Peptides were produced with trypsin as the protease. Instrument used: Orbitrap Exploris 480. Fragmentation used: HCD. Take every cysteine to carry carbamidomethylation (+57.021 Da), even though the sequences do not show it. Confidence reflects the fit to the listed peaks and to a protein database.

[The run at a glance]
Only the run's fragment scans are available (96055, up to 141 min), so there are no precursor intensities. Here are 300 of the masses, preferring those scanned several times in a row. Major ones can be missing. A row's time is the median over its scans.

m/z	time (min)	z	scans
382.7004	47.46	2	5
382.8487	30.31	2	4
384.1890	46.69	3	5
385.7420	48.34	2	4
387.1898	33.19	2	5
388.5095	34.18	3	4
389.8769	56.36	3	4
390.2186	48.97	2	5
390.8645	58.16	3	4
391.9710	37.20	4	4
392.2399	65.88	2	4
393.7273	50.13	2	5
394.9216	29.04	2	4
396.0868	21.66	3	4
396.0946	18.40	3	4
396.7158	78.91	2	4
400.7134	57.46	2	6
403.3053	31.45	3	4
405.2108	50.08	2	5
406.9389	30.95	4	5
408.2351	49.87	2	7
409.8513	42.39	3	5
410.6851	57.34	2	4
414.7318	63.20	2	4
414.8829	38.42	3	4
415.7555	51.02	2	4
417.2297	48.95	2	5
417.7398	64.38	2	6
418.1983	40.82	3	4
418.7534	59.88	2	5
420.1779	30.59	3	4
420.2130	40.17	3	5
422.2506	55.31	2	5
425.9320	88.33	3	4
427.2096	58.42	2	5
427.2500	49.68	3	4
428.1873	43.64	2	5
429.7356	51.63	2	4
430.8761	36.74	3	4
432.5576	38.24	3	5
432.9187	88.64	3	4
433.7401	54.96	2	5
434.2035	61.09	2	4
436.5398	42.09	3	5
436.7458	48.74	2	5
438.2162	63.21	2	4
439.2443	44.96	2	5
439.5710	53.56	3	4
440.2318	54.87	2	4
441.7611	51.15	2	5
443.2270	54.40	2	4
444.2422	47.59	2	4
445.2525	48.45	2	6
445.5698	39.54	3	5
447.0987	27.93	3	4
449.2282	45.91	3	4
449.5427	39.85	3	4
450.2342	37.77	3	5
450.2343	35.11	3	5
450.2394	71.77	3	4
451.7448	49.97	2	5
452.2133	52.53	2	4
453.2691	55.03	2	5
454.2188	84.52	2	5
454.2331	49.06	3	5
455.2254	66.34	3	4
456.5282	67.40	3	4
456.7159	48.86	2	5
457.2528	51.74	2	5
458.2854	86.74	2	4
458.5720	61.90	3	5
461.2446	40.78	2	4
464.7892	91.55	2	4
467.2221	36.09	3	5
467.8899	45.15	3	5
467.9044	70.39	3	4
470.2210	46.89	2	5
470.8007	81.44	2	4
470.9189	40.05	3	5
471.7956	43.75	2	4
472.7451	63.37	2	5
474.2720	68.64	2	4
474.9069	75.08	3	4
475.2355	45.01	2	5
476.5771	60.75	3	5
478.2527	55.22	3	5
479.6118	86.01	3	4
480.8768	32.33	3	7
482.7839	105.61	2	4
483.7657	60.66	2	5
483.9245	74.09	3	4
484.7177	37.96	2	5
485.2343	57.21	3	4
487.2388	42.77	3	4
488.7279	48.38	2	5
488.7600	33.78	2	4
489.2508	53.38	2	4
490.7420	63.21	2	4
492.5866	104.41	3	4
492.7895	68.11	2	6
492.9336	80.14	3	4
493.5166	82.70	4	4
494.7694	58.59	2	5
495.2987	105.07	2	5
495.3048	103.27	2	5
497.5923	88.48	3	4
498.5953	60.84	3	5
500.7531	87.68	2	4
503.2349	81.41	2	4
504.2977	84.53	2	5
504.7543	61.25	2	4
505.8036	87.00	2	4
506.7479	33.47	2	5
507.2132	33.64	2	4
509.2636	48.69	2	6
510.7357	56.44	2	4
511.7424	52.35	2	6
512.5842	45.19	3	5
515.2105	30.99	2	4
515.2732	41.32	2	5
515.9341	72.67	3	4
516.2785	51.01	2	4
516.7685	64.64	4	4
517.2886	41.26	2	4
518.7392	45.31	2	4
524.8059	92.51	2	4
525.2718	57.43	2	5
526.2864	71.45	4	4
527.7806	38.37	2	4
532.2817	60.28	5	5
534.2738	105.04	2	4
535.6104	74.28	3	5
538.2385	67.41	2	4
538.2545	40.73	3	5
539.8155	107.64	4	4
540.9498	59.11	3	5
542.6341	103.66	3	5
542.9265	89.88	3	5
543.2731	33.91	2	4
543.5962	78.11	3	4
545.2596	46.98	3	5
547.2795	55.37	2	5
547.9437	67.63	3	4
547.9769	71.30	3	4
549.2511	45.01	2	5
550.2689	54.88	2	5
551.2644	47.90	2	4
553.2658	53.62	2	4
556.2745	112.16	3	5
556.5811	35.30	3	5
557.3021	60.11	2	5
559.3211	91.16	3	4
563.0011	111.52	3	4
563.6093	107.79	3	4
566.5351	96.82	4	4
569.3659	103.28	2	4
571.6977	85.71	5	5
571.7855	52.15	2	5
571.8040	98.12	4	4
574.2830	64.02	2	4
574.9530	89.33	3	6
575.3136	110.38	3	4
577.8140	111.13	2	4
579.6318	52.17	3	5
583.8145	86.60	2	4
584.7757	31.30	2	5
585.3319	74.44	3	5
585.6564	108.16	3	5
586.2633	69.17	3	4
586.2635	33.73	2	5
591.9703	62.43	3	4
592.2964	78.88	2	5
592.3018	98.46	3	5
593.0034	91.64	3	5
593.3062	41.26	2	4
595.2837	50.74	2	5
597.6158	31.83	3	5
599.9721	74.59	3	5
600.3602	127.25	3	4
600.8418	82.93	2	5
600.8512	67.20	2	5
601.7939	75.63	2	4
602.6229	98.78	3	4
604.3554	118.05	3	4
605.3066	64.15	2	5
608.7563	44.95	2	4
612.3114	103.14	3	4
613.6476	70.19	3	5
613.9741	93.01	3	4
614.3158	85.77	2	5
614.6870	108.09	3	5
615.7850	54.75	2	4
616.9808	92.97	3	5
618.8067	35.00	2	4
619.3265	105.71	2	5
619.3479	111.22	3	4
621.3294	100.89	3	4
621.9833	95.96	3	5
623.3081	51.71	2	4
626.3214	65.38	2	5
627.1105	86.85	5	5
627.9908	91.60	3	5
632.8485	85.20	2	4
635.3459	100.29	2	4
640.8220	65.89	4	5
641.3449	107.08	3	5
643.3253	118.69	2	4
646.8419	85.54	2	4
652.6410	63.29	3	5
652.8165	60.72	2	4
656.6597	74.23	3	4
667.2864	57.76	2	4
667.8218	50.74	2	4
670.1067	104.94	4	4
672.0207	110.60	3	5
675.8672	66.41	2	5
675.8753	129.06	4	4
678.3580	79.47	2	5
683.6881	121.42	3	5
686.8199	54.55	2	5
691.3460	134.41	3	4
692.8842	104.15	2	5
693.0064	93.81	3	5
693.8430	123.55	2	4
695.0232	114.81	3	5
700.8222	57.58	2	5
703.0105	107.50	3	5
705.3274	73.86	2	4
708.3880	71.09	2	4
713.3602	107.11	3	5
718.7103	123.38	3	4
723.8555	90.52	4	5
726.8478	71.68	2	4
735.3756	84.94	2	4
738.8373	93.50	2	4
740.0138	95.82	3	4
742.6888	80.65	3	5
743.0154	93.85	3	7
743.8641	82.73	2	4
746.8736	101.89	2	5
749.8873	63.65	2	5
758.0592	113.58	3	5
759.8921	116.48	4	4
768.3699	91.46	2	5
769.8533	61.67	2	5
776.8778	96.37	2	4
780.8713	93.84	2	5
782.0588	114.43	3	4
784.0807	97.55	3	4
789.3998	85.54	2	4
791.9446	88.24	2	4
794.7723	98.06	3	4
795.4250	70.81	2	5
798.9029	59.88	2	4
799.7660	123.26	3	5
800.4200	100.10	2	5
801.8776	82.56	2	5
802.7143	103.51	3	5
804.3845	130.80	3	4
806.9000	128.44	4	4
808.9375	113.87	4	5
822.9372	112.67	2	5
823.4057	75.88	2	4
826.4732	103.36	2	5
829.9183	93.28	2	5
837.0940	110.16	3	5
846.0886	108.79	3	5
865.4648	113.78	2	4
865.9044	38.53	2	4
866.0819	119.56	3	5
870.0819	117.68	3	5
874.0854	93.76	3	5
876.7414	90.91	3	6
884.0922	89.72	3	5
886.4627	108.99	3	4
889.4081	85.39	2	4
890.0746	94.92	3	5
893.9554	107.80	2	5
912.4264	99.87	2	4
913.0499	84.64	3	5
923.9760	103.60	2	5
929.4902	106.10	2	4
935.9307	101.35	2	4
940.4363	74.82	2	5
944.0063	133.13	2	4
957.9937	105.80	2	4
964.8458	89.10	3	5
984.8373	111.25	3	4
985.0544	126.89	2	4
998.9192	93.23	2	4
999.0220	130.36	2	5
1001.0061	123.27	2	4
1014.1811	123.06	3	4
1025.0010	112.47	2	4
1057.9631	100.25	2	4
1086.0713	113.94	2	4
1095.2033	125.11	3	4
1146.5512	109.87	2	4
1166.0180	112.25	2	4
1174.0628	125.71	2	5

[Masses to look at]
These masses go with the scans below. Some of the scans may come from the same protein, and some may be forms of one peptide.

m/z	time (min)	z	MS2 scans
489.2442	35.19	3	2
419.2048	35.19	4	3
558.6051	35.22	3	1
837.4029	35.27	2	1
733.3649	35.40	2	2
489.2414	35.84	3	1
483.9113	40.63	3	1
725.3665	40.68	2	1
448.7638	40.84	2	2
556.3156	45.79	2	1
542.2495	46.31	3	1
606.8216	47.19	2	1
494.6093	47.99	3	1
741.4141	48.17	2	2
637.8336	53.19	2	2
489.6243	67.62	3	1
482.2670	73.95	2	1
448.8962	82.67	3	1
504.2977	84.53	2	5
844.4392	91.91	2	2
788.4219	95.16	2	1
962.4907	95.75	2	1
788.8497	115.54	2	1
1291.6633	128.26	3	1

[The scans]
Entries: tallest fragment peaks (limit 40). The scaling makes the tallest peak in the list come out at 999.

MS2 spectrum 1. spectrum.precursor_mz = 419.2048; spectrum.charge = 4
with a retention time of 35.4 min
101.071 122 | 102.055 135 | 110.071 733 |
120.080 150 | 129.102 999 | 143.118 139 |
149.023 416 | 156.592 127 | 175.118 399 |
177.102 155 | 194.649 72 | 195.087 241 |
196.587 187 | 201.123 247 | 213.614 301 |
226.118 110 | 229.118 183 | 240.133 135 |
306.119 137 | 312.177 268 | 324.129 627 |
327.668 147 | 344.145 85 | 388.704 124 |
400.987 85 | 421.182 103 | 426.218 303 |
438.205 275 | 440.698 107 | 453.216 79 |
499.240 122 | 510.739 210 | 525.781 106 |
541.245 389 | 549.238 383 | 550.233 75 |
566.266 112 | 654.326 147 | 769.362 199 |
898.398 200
Top candidate: HGEPQKVEDLDNHR
Confidence: 0.99
Not ruled out: none
Peak annotations: 101.071 = imm(Q), 102.055 = imm(E), 110.071 = imm(H), 156.592 = y2^2, 175.118 = y1, 195.087 = b2, 201.123 = internal VE-CO, 213.614 = y3^2, 226.118 = internal PQ, 229.118 = internal VE, 306.119 = b3-H2O, 312.177 = y2, 324.129 = b3, 327.668 = y5^2, 344.145 = internal VED, 388.704 = b7^2, 421.182 = b4, 426.218 = y3, 440.698 = y7-H2O^2, 499.240 = y8^2, 510.739 = b9^2, 541.245 = y4, 549.238 = b5, 654.326 = y5, 769.362 = y6, 898.398 = y7

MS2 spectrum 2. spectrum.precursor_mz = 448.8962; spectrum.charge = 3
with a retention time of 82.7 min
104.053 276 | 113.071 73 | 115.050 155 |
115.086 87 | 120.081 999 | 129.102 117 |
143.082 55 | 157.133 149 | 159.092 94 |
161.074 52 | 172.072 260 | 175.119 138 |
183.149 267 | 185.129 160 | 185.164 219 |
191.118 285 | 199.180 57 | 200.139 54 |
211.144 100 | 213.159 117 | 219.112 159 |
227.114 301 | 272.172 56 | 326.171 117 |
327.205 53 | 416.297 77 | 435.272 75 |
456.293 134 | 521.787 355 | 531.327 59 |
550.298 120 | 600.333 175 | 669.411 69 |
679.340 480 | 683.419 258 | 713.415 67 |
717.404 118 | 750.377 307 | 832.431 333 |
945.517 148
Top candidate: GGGMPLDWDKLR
Confidence: 0.99
Not ruled out: none
Peak annotations: 104.053 = imm(M), 115.050 = b2, 159.092 = imm(W), 172.072 = b3, 175.119 = y1, 200.139 = y3-NH3^2, 326.171 = internal PLD, 416.297 = y3, 521.787 = y8^2, 531.327 = y4, 717.404 = y5, 832.431 = y6, 945.517 = y7
Further peaks fit a co-eluting peptide: FAEDLFR (2+, m/z 449.23): 219.112 = b2, 435.272 = y3, 550.298 = y4, 679.340 = y5, 750.377 = y6

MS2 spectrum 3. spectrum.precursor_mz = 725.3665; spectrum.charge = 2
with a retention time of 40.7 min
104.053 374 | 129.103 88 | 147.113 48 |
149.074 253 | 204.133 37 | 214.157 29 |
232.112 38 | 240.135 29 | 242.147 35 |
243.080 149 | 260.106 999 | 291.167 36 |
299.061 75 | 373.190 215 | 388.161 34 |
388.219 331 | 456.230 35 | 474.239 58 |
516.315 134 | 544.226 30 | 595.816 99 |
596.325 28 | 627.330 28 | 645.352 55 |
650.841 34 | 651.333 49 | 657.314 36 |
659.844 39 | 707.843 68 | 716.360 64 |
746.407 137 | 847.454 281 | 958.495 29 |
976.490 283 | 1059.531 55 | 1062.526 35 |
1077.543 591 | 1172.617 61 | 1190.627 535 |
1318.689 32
Top candidate: MQLTETTEKPSGK
Confidence: 0.99
Not ruled out: none
Peak annotations: 104.053 = imm(M), 129.103 = y1-H2O, 147.113 = y1, 204.133 = y2, 232.112 = a2, 243.080 = b2-NH3, 260.106 = b2, 291.167 = y3, 373.190 = b3, 388.219 = y4, 456.230 = b4-H2O, 474.239 = b4, 516.315 = y5, 595.816 = y11^2, 645.352 = y6, 650.841 = y12-H2O^2, 651.333 = y12-NH3^2, 659.844 = y12^2, 716.360 = prec-H2O^2, 746.407 = y7, 847.454 = y8, 958.495 = y9-H2O, 976.490 = y9, 1059.531 = y10-H2O, 1062.526 = b9, 1077.543 = y10, 1172.617 = y11-H2O, 1190.627 = y11, 1318.689 = y12

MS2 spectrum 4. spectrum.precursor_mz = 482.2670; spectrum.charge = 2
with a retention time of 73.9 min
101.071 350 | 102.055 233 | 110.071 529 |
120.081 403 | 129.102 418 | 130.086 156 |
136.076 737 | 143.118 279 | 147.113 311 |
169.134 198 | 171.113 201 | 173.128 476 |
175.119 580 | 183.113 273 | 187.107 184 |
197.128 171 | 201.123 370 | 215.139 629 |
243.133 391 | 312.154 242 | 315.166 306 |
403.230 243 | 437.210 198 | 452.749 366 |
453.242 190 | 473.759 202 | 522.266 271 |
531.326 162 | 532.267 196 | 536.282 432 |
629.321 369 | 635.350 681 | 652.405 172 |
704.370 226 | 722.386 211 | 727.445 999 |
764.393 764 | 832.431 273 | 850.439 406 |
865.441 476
Top candidate: IDGAFKNAK
Confidence: 0.60
Not ruled out: LSTKMDLR (0.05)
Peak annotations under the best match: 120.081 = imm(F), 129.102 = y1-H2O, 130.086 = y1-NH3, 147.113 = y1, 201.123 = a2, 315.166 = y3-NH3, 473.759 = prec-NH3^2, 832.431 = y8-H2O, 850.439 = y8

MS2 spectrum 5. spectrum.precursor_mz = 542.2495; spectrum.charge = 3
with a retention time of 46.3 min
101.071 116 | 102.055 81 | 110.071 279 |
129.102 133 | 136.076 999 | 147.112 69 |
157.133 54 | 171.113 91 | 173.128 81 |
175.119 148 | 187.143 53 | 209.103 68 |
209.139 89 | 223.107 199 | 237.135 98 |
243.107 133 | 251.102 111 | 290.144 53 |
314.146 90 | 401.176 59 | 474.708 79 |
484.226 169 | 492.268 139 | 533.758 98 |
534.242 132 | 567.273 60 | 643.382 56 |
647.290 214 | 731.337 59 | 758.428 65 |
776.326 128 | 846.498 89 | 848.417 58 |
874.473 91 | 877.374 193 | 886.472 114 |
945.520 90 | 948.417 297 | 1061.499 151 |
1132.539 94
Top candidate: YSNQALATEYGHDR
Confidence: 0.99
Not ruled out: none
Peak annotations: 101.071 = imm(Q), 102.055 = imm(E), 110.071 = imm(H), 136.076 = imm(Y), 175.119 = y1, 223.107 = a2, 243.107 = internal NQ, 251.102 = b2, 290.144 = y2, 314.146 = internal NQA, 401.176 = internal SNQA, 474.708 = y8^2, 484.226 = y4, 647.290 = y5, 731.337 = y13^2, 776.326 = y6, 877.374 = y7, 948.417 = y8, 1061.499 = y9, 1132.539 = y10

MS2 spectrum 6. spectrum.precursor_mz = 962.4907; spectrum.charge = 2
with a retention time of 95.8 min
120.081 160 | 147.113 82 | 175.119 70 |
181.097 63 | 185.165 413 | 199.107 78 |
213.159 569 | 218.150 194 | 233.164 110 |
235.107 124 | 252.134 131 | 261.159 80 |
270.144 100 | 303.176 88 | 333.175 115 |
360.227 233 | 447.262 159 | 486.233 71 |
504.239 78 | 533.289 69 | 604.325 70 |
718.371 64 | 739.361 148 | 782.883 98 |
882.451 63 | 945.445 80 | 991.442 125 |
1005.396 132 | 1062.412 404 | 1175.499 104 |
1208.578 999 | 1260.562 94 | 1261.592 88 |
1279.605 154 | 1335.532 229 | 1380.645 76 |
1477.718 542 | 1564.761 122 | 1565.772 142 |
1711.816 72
Top candidate: not identified

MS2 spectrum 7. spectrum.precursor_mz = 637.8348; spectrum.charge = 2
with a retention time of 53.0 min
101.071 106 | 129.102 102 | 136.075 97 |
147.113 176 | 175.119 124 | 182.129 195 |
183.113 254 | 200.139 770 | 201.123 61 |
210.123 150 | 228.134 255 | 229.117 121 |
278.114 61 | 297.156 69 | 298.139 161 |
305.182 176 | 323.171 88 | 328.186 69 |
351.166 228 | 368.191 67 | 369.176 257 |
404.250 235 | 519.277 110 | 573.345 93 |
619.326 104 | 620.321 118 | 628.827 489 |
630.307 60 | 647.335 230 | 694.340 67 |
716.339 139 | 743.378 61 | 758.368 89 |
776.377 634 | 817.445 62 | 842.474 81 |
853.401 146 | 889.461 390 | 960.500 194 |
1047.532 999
Top candidate: QVSALEQDVGTK
Confidence: 0.99
Not ruled out: none
Peak annotations: 101.071 = a1, 129.102 = y1-H2O, 147.113 = y1, 200.139 = a2, 210.123 = b2-H2O, 228.134 = b2, 297.156 = b3-H2O, 298.139 = b3-NH3, 305.182 = y3, 368.191 = b4-H2O, 369.176 = b4-NH3, 404.250 = y4, 519.277 = y5, 628.827 = prec-H2O^2, 630.307 = y6-NH3, 647.335 = y6, 758.368 = y7-H2O, 776.377 = y7, 853.401 = b8-H2O, 889.461 = y8, 960.500 = y9, 1047.532 = y10

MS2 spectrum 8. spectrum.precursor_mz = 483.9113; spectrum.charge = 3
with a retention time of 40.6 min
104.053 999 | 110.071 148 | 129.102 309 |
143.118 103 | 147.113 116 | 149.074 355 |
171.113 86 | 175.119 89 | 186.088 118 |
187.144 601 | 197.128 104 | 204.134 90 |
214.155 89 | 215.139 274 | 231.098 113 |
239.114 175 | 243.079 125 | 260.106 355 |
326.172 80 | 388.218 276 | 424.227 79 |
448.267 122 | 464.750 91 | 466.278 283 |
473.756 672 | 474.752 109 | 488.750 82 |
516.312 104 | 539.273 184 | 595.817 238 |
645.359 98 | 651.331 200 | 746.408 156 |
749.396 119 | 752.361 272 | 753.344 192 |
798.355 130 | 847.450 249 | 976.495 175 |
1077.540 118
Same neutral mass as scan 3, at another charge and at about the same time. Shared peaks include that scan's y4, y5, y6, y7, y8, y9, y10 and y11^2.
Top candidate: MQLTETTEKPSGK
Confidence: 0.99
Not ruled out: none
Peak annotations: 104.053 = imm(M), 129.102 = y1-H2O, 147.113 = y1, 187.144 = internal LT-CO, 197.128 = internal LT-H2O, 204.134 = y2, 215.139 = internal LT, 231.098 = internal TE, 243.079 = b2-NH3, 260.106 = b2, 388.218 = y4, 424.227 = y8^2, 488.750 = y9^2, 516.312 = y5, 539.273 = y10^2, 595.817 = y11^2, 645.359 = y6, 651.331 = y12-NH3^2, 746.408 = y7, 847.450 = y8, 976.495 = y9, 1077.540 = y10

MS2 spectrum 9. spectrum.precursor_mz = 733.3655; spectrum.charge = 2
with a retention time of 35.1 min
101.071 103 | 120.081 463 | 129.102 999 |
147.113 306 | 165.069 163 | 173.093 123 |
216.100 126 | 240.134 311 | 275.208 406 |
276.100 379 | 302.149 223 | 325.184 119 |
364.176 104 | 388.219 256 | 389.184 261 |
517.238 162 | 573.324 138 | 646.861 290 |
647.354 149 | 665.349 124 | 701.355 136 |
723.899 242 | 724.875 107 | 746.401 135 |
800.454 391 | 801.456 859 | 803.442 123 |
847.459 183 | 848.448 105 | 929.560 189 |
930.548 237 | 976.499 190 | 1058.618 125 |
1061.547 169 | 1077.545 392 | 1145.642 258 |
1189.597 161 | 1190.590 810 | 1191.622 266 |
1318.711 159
Compared with scan 3, the neutral mass is about 16.00 Da heavier. Shared peaks include scan 3's y1, y4, y7, y8, y9, y10 and y12. Shifted by that mass: scan 3's b2 to 276.100, b3 to 389.184.
Top candidate: M(+15.99)QLTETTEKPSGK
Confidence: 0.99
Not ruled out: none
Peak annotations: 101.071 = imm(Q), 129.102 = y1-H2O, 147.113 = y1, 276.100 = b2, 325.184 = b3-CH4SO, 388.219 = y4, 389.184 = b3, 746.401 = y7, 847.459 = y8, 976.499 = y9, 1077.545 = y10, 1318.711 = y12

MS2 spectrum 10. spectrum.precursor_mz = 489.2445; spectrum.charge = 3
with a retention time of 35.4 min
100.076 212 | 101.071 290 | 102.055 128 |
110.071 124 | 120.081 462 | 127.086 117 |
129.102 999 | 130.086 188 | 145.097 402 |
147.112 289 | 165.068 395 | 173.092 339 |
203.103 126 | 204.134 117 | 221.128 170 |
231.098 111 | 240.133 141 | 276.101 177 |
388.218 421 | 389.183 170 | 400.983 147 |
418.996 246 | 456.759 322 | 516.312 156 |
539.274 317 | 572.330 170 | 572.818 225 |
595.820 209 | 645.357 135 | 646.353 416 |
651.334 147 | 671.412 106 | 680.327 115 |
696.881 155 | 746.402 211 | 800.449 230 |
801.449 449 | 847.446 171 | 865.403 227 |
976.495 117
The same neutral mass as scan 9, in a different charge state and at about the same time. Recurring here: scan 9's b2, b3, y1, y4, y7, y8 and y9.
Top candidate: M(+15.99)QLTETTEKPSGK
Confidence: 0.99
Not ruled out: none
Peak annotations: 101.071 = imm(Q), 102.055 = imm(E), 129.102 = y1-H2O, 130.086 = y1-NH3, 147.112 = y1, 204.134 = y2, 276.101 = b2, 388.218 = y4, 389.183 = b3, 516.312 = y5, 539.274 = y10^2, 595.820 = y11^2, 645.357 = y6, 651.334 = y12-NH3^2, 746.402 = y7, 847.446 = y8, 976.495 = y9

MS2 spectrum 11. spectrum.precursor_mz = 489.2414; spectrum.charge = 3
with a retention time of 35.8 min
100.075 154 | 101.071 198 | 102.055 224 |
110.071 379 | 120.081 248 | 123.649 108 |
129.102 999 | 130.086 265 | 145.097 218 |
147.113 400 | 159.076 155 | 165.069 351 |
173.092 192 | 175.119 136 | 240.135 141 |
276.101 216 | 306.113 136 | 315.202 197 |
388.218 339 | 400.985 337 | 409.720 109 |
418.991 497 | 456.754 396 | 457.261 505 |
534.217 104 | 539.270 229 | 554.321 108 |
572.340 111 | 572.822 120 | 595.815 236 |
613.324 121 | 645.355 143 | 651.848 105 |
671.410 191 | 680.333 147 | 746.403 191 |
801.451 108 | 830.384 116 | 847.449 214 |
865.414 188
Same precursor as scan 10 and at about the same time. Shared peaks include that scan's b2, y1, y4, y6, y7, y8, y10^2 and y11^2.
Top candidate: M(+15.99)QLTETTEKPSGK
Confidence: 0.90
Not ruled out: none
Peak annotations: 101.071 = imm(Q), 102.055 = imm(E), 129.102 = y1-H2O, 130.086 = y1-NH3, 147.113 = y1, 276.101 = b2, 388.218 = y4, 539.270 = y10^2, 595.815 = y11^2, 645.355 = y6, 746.403 = y7, 847.449 = y8

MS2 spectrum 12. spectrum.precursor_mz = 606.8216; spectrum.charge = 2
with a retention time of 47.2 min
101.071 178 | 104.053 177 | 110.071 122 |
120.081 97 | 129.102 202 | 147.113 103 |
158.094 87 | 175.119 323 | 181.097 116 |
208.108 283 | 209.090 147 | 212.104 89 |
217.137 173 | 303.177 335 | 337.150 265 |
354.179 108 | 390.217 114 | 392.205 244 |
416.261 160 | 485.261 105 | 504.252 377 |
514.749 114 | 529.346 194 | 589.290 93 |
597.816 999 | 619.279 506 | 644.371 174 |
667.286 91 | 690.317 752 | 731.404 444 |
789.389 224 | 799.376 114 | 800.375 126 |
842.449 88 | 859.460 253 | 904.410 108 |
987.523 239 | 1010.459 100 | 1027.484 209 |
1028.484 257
Top candidate: QPQQSDLIQR
Confidence: 0.99
Not ruled out: none
Peak annotations: 101.071 = a1, 158.094 = y1-NH3, 175.119 = y1, 208.108 = b2-H2O, 209.090 = b2-NH3, 303.177 = y2, 337.150 = b3-NH3, 354.179 = b3, 416.261 = y3, 485.261 = y8-H2O^2, 529.346 = y4, 597.816 = prec-H2O^2, 644.371 = y5, 731.404 = y6, 859.460 = y7, 987.523 = y8

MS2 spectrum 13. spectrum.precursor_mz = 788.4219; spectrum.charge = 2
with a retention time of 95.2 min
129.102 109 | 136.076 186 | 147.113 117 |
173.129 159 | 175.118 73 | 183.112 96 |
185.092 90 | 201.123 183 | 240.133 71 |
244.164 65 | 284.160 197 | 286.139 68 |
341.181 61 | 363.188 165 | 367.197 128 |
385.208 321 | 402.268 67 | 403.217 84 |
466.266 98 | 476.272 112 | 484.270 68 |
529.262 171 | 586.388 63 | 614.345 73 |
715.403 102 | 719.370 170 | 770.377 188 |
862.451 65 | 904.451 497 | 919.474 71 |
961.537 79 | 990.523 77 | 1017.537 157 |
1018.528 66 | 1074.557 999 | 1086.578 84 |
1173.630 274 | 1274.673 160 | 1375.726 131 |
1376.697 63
Top candidate: VTTTVGLGQGWLTDK
Confidence: 0.99
Not ruled out: none
Peak annotations: 129.102 = y1-H2O, 147.113 = y1, 173.129 = a2, 183.112 = b2-H2O, 201.123 = b2, 284.160 = b3-H2O, 363.188 = y3, 385.208 = b4-H2O, 403.217 = b4, 476.272 = y4, 719.370 = y6, 904.451 = y8, 1017.537 = y9, 1074.557 = y10, 1173.630 = y11, 1274.673 = y12, 1375.726 = y13

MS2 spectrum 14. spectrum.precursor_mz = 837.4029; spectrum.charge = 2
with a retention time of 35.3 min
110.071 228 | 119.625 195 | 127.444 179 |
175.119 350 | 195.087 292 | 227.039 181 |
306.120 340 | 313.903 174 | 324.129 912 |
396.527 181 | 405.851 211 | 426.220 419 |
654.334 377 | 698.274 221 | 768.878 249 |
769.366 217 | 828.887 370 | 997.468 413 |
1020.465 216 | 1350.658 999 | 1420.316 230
The same neutral mass as scan 1, at another charge and at about the same time. The peaks in common include scan 1's b2, b3, y1, y3, y5 and y6.
Top candidate: HGEPQKVEDLDNHR
Confidence: 0.99
Not ruled out: none
Peak annotations: 110.071 = imm(H), 175.119 = y1, 195.087 = b2, 306.120 = b3-H2O, 324.129 = b3, 426.220 = y3, 654.334 = y5, 768.878 = y13^2, 769.366 = y6, 828.887 = prec-NH3^2, 997.468 = y8, 1020.465 = b9, 1350.658 = y11

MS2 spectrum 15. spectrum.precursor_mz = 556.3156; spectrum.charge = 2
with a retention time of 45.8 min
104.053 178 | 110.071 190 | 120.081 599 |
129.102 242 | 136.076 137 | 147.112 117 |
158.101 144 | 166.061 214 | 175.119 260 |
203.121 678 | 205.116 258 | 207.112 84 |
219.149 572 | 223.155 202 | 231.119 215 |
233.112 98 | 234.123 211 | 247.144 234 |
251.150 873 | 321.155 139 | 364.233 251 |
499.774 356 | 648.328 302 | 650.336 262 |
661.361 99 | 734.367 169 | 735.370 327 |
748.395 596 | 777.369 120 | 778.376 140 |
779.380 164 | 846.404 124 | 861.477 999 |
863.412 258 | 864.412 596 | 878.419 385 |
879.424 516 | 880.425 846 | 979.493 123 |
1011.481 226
Top candidate: LHLSQSAISR
Confidence: 0.99
Not ruled out: none
Peak annotations: 110.071 = imm(H), 175.119 = y1, 223.155 = a2, 251.150 = b2, 364.233 = b3, 499.774 = y9^2, 661.361 = y6, 748.395 = y7, 861.477 = y8

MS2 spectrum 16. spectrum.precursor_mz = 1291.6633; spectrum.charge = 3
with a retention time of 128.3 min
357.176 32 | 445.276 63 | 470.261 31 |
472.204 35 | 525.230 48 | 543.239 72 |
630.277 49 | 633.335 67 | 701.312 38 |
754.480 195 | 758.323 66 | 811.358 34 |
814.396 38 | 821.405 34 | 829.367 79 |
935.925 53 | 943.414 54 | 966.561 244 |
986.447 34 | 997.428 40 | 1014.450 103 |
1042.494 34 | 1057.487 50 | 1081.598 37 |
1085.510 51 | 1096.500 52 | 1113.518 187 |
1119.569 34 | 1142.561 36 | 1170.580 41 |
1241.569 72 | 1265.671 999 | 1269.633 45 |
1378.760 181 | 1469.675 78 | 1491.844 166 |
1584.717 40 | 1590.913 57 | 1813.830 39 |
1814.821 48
Top candidate: TSPDAASQANAVQDLDTQGIDALVILPSDPDPLVNAIK
Confidence: 0.99
Not ruled out: none
Peak annotations: 357.176 = internal QDL, 445.276 = y4, 472.204 = b5, 525.230 = b6-H2O, 543.239 = b6, 630.277 = b7, 633.335 = y12^2, 754.480 = y7, 758.323 = b8, 811.358 = b9-H2O, 829.367 = b9, 943.414 = b10, 966.561 = y9, 986.447 = a11, 997.428 = b11-NH3, 1014.450 = b11, 1081.598 = y10, 1096.500 = b12-NH3, 1113.518 = b12, 1241.569 = b13, 1265.671 = y12, 1378.760 = y13, 1469.675 = b15, 1491.844 = y14, 1584.717 = b16, 1590.913 = y15, 1813.830 = b18, 1814.821 = b18 M+1

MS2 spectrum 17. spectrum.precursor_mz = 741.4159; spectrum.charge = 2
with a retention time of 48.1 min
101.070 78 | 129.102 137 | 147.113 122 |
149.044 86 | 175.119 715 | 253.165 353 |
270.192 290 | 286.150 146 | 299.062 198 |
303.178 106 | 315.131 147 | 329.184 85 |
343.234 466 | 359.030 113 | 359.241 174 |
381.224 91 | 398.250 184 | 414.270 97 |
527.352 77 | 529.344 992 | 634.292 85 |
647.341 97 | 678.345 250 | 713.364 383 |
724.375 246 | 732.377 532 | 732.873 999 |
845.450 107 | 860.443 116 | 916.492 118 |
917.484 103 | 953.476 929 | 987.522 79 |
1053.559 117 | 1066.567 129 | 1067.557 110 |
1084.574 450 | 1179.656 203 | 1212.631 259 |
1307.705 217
Against scan 12, this peptide measures about 269.19 Da heavier. Shared peaks include scan 12's y1, y2, y4 and y8.
Top candidate: LRQPQQSDLIQR
Confidence: 0.99
Not ruled out: none
Peak annotations: 101.070 = imm(Q), 175.119 = y1, 253.165 = b2-NH3, 270.192 = b2, 286.150 = y2-NH3, 303.178 = y2, 381.224 = b3-NH3, 398.250 = b3, 529.344 = y4, 953.476 = b8, 987.522 = y8, 1066.567 = b9, 1084.574 = y9, 1179.656 = b10, 1212.631 = y10, 1307.705 = b11

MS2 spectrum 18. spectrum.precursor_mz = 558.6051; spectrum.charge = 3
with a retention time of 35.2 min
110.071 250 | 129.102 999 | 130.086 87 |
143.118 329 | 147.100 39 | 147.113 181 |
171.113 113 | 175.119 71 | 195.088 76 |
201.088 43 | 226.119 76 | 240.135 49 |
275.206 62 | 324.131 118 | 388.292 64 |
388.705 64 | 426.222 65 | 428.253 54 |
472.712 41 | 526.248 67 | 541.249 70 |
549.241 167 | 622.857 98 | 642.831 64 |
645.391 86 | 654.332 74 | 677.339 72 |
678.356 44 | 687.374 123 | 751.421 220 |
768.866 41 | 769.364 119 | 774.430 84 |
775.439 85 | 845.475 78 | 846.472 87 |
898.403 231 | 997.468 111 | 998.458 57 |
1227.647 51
Same neutral mass as scan 14, in a different charge state and at about the same time. Shared peaks include that scan's b2, b3, y1, y3, y5, y6, y8 and y13^2.
Top candidate: HGEPQKVEDLDNHR
Confidence: 0.99
Not ruled out: none
Peak annotations: 110.071 = imm(H), 175.119 = y1, 195.088 = b2, 324.131 = b3, 388.705 = b7^2, 426.222 = y3, 541.249 = y4, 549.241 = b5, 654.332 = y5, 677.339 = b6, 768.866 = y13^2, 769.364 = y6, 898.403 = y7, 997.468 = y8

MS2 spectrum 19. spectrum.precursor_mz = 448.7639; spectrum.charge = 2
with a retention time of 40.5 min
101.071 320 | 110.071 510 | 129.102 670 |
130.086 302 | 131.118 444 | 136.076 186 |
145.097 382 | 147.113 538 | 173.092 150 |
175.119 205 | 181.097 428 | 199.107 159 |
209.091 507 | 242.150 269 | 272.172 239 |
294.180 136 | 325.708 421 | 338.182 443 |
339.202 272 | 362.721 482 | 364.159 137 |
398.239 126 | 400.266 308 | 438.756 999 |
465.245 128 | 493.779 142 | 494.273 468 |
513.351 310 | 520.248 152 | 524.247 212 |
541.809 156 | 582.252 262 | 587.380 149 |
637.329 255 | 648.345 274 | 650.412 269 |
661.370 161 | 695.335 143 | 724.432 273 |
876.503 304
Top candidate: TAHDVLLK
Confidence: 0.99
Not ruled out: none
Peak annotations: 110.071 = imm(H), 129.102 = y1-H2O, 130.086 = y1-NH3, 145.097 = a2, 147.113 = y1, 173.092 = b2, 362.721 = y6^2, 398.239 = y7^2, 465.245 = internal HDVL, 524.247 = b5, 587.380 = y5, 637.329 = b6, 724.432 = y6
Further peaks fit a co-eluting peptide: EPLQPEHIKPR (3+, m/z 448.59): 175.119 = y1, 272.172 = y2, 400.266 = y3, 513.351 = y4, 650.412 = y5, 876.503 = y7

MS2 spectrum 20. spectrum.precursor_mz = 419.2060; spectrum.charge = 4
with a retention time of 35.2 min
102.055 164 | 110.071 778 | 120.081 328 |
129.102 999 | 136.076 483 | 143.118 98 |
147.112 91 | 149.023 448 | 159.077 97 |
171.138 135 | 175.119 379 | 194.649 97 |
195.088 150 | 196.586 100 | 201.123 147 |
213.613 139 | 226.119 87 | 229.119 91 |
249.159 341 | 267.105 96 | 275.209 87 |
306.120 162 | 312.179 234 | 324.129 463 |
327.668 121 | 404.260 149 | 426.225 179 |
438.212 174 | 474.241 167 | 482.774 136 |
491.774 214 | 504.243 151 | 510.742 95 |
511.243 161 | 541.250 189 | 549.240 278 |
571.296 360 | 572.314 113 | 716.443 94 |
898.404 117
Same neutral mass as scan 18, at another charge and at about the same time. Recurring here: scan 18's b2, b3, b5, y1, y3, y4 and y7.
Top candidate: HGEPQKVEDLDNHR
Confidence: 0.99
Not ruled out: none
Peak annotations: 102.055 = imm(E), 110.071 = imm(H), 175.119 = y1, 195.088 = b2, 213.613 = y3^2, 306.120 = b3-H2O, 312.179 = y2, 324.129 = b3, 327.668 = y5^2, 426.225 = y3, 510.742 = b9^2, 541.250 = y4, 549.240 = b5, 898.404 = y7

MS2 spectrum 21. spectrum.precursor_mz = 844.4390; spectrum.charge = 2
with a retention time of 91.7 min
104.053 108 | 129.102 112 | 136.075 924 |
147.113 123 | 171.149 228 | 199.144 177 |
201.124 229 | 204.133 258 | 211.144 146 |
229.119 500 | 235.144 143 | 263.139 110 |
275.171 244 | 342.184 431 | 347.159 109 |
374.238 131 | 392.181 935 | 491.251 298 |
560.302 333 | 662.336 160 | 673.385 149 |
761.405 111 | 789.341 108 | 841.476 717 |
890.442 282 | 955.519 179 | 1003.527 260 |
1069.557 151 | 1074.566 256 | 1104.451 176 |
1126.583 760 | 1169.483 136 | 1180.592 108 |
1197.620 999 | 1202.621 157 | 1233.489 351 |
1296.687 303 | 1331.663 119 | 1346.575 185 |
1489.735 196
Top candidate: DLYVAGNNPALGEVAGK
Confidence: 0.99
Not ruled out: none
Peak annotations: 129.102 = y1-H2O, 136.075 = imm(Y), 147.113 = y1, 201.124 = a2, 204.133 = y2, 229.119 = b2, 235.144 = internal YV-CO, 263.139 = internal YV, 275.171 = y3, 374.238 = y4, 392.181 = b3, 491.251 = b4, 560.302 = y6, 673.385 = y7, 841.476 = y9, 955.519 = y10, 1069.557 = y11, 1126.583 = y12, 1180.592 = y13-NH3, 1197.620 = y13, 1296.687 = y14
Further peaks fit a co-eluting peptide: VVSAEQAIEVSEADLK (2+, m/z 844.44): 199.144 = b2, 662.336 = y6, 761.405 = y7, 890.442 = y8, 1003.527 = y9, 1074.566 = y10, 1202.621 = y11, 1331.663 = y12, 1489.735 = y14

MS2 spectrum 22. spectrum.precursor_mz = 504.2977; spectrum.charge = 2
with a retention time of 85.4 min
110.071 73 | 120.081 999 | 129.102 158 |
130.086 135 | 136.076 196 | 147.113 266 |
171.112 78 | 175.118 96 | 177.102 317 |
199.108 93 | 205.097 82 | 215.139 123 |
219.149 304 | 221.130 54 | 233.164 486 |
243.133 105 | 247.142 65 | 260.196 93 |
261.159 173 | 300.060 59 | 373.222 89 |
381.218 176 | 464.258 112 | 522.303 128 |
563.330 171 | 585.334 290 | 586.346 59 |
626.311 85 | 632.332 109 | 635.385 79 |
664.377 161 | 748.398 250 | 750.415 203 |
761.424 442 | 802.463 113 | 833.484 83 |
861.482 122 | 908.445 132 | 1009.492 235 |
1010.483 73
Top candidate: no reliable match

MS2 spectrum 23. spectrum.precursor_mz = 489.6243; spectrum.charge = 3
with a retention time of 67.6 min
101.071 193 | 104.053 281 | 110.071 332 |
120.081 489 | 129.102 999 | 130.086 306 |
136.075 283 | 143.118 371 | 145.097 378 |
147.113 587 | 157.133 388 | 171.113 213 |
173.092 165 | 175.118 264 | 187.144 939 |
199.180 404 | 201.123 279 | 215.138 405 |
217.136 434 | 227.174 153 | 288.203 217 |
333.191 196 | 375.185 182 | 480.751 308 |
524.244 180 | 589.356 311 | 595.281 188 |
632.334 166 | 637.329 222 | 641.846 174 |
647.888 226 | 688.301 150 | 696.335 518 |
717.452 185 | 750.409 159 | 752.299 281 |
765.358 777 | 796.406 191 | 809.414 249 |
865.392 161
Compared with scan 19, the neutral mass is about 570.34 Da heavier. Recurring here: that scan's b2, b5, b6 and y1. Shifted by that mass, divided by the ion's charge: that scan's y6^2 to 647.888 (y11^2 here).
Top candidate: TAHDVLLKLETVK
Confidence: 0.99
Not ruled out: none
Peak annotations: 110.071 = imm(H), 129.102 = y1-H2O, 130.086 = y1-NH3, 145.097 = a2, 147.113 = y1, 173.092 = b2, 524.244 = b5, 589.356 = y5, 637.329 = b6, 647.888 = y11^2, 717.452 = y6, 750.409 = b7

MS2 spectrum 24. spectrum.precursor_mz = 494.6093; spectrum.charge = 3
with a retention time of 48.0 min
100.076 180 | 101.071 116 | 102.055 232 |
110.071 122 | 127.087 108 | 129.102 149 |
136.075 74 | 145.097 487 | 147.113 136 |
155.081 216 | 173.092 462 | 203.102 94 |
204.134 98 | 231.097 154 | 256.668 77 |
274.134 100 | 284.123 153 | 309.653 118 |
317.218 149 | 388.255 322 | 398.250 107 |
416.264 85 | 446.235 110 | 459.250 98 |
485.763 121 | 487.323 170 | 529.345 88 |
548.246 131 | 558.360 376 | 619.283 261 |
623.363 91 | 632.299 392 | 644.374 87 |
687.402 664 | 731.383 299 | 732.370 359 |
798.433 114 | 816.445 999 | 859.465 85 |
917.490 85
Compared with scan 12, the neutral mass is about 269.18 Da heavier. Shared peaks include scan 12's y3, y4, y5 and y7. Shifted by that mass: that scan's b3 to 623.363 (b5 here).
Top candidate: LRQPQQSDLIQR
Confidence: 0.90
Not ruled out: none
Peak annotations: 101.071 = imm(Q), 127.087 = b2-NH3^2, 398.250 = b3, 416.264 = y3, 529.345 = y4, 623.363 = b5, 644.374 = y5, 859.465 = y7
Further peaks fit a co-eluting peptide: ATEEAVAGLK (2+, m/z 494.77): 147.113 = y1, 173.092 = b2, 317.218 = y3, 388.255 = y4, 487.323 = y5, 558.360 = y6, 687.402 = y7, 816.445 = y8, 917.490 = y9

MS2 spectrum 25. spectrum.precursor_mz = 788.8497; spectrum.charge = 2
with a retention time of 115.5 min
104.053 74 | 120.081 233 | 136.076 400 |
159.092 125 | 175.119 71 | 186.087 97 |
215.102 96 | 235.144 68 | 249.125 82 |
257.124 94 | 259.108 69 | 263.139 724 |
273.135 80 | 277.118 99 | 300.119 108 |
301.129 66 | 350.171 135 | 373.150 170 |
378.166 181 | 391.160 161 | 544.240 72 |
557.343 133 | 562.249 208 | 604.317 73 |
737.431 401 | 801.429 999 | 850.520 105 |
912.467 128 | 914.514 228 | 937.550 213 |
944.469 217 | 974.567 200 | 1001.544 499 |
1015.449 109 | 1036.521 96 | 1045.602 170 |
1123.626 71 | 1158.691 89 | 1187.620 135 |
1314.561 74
Top candidate: ENAKDFYFPDSPF
Confidence: 0.90
Not ruled out: none
Peak annotations: 120.081 = imm(F), 136.076 = imm(Y), 263.139 = y2, 300.119 = internal PDS, 350.171 = y3, 544.240 = y5-H2O, 562.249 = y5, 1015.449 = b8, 1314.561 = b11
Further peaks fit a co-eluting peptide: EFNWSLPM(+15.99)PTIAR (2+, m/z 789.39): 175.119 = y1, 277.118 = b2, 391.160 = b3, 557.343 = y5, 801.429 = y7, 914.514 = y8, 1001.544 = y9, 1187.620 = y10

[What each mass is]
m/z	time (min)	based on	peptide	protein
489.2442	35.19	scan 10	M(+15.99)QLTETTEKPSGK	HTH-type transcriptional regulator TtuA (Q1MDR0)
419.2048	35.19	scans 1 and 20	HGEPQKVEDLDNHR	HTH-type transcriptional regulator TtuA (Q1MDR0)
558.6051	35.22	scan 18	HGEPQKVEDLDNHR	HTH-type transcriptional regulator TtuA (Q1MDR0)
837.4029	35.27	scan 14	HGEPQKVEDLDNHR	HTH-type transcriptional regulator TtuA (Q1MDR0)
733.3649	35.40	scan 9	M(+15.99)QLTETTEKPSGK	HTH-type transcriptional regulator TtuA (Q1MDR0)
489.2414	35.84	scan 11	M(+15.99)QLTETTEKPSGK	HTH-type transcriptional regulator TtuA (Q1MDR0)
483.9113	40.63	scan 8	MQLTETTEKPSGK	HTH-type transcriptional regulator TtuA (Q1MDR0)
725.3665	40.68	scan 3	MQLTETTEKPSGK	HTH-type transcriptional regulator TtuA (Q1MDR0)
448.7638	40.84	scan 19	TAHDVLLK	HTH-type transcriptional regulator TtuA (Q1MDR0)
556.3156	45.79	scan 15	LHLSQSAISR	HTH-type transcriptional regulator TtuA (Q1MDR0)
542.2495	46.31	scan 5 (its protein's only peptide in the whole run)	YSNQALATEYGHDR	CYTH domain-containing protein (Q1MBN1) (rests on one peptide)
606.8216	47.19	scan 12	QPQQSDLIQR	HTH-type transcriptional regulator TtuA (Q1MDR0)
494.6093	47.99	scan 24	LRQPQQSDLIQR	HTH-type transcriptional regulator TtuA (Q1MDR0)
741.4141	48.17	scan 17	LRQPQQSDLIQR	HTH-type transcriptional regulator TtuA (Q1MDR0)
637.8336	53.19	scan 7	QVSALEQDVGTK	HTH-type transcriptional regulator TtuA (Q1MDR0)
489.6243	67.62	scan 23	TAHDVLLKLETVK	HTH-type transcriptional regulator TtuA (Q1MDR0)
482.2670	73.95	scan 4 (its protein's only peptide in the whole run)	IDGAFKNAK (uncertain)	Uncharacterized protein (A0A2K3DNP9), if the peptide is right (rests on one peptide)
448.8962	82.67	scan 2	GGGMPLDWDKLR	HTH-type transcriptional regulator TtuA (Q1MDR0)
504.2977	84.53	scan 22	unlabelled	-
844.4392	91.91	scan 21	DLYVAGNNPALGEVAGK	Solute-binding component of ABC transporter (Q1MBM2)
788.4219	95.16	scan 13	VTTTVGLGQGWLTDK	HTH-type transcriptional regulator TtuA (Q1MDR0)
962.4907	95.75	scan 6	unlabelled	-
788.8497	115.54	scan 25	ENAKDFYFPDSPF	Solute-binding component of ABC transporter (Q1MBM2)
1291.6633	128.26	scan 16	TSPDAASQANAVQDLDTQGIDALVILPSDPDPLVNAIK	Solute-binding component of ABC transporter (Q1MBM2)

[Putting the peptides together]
- Scans 1, 2, 3, 7, 8, 9, 10, 11, 12, 13, 14, 15, 17, 18, 19, 20, 23 and 24: 10 peptides of HTH-type transcriptional regulator TtuA (RL3429, Q1MDR0, Rhizobium johnstonii). These scans cover residues 3-14, 32-53, 74-99, 102-116, 151-162 and 181-194 of its 303 residues.
- Scans 16, 21 and 25: 3 peptides of Solute-binding component of ABC transporter (RL4172, Q1MBM2, Rhizobium johnstonii). These scans cover residues 67-104, 129-145 and 303-315 of its 315 residues.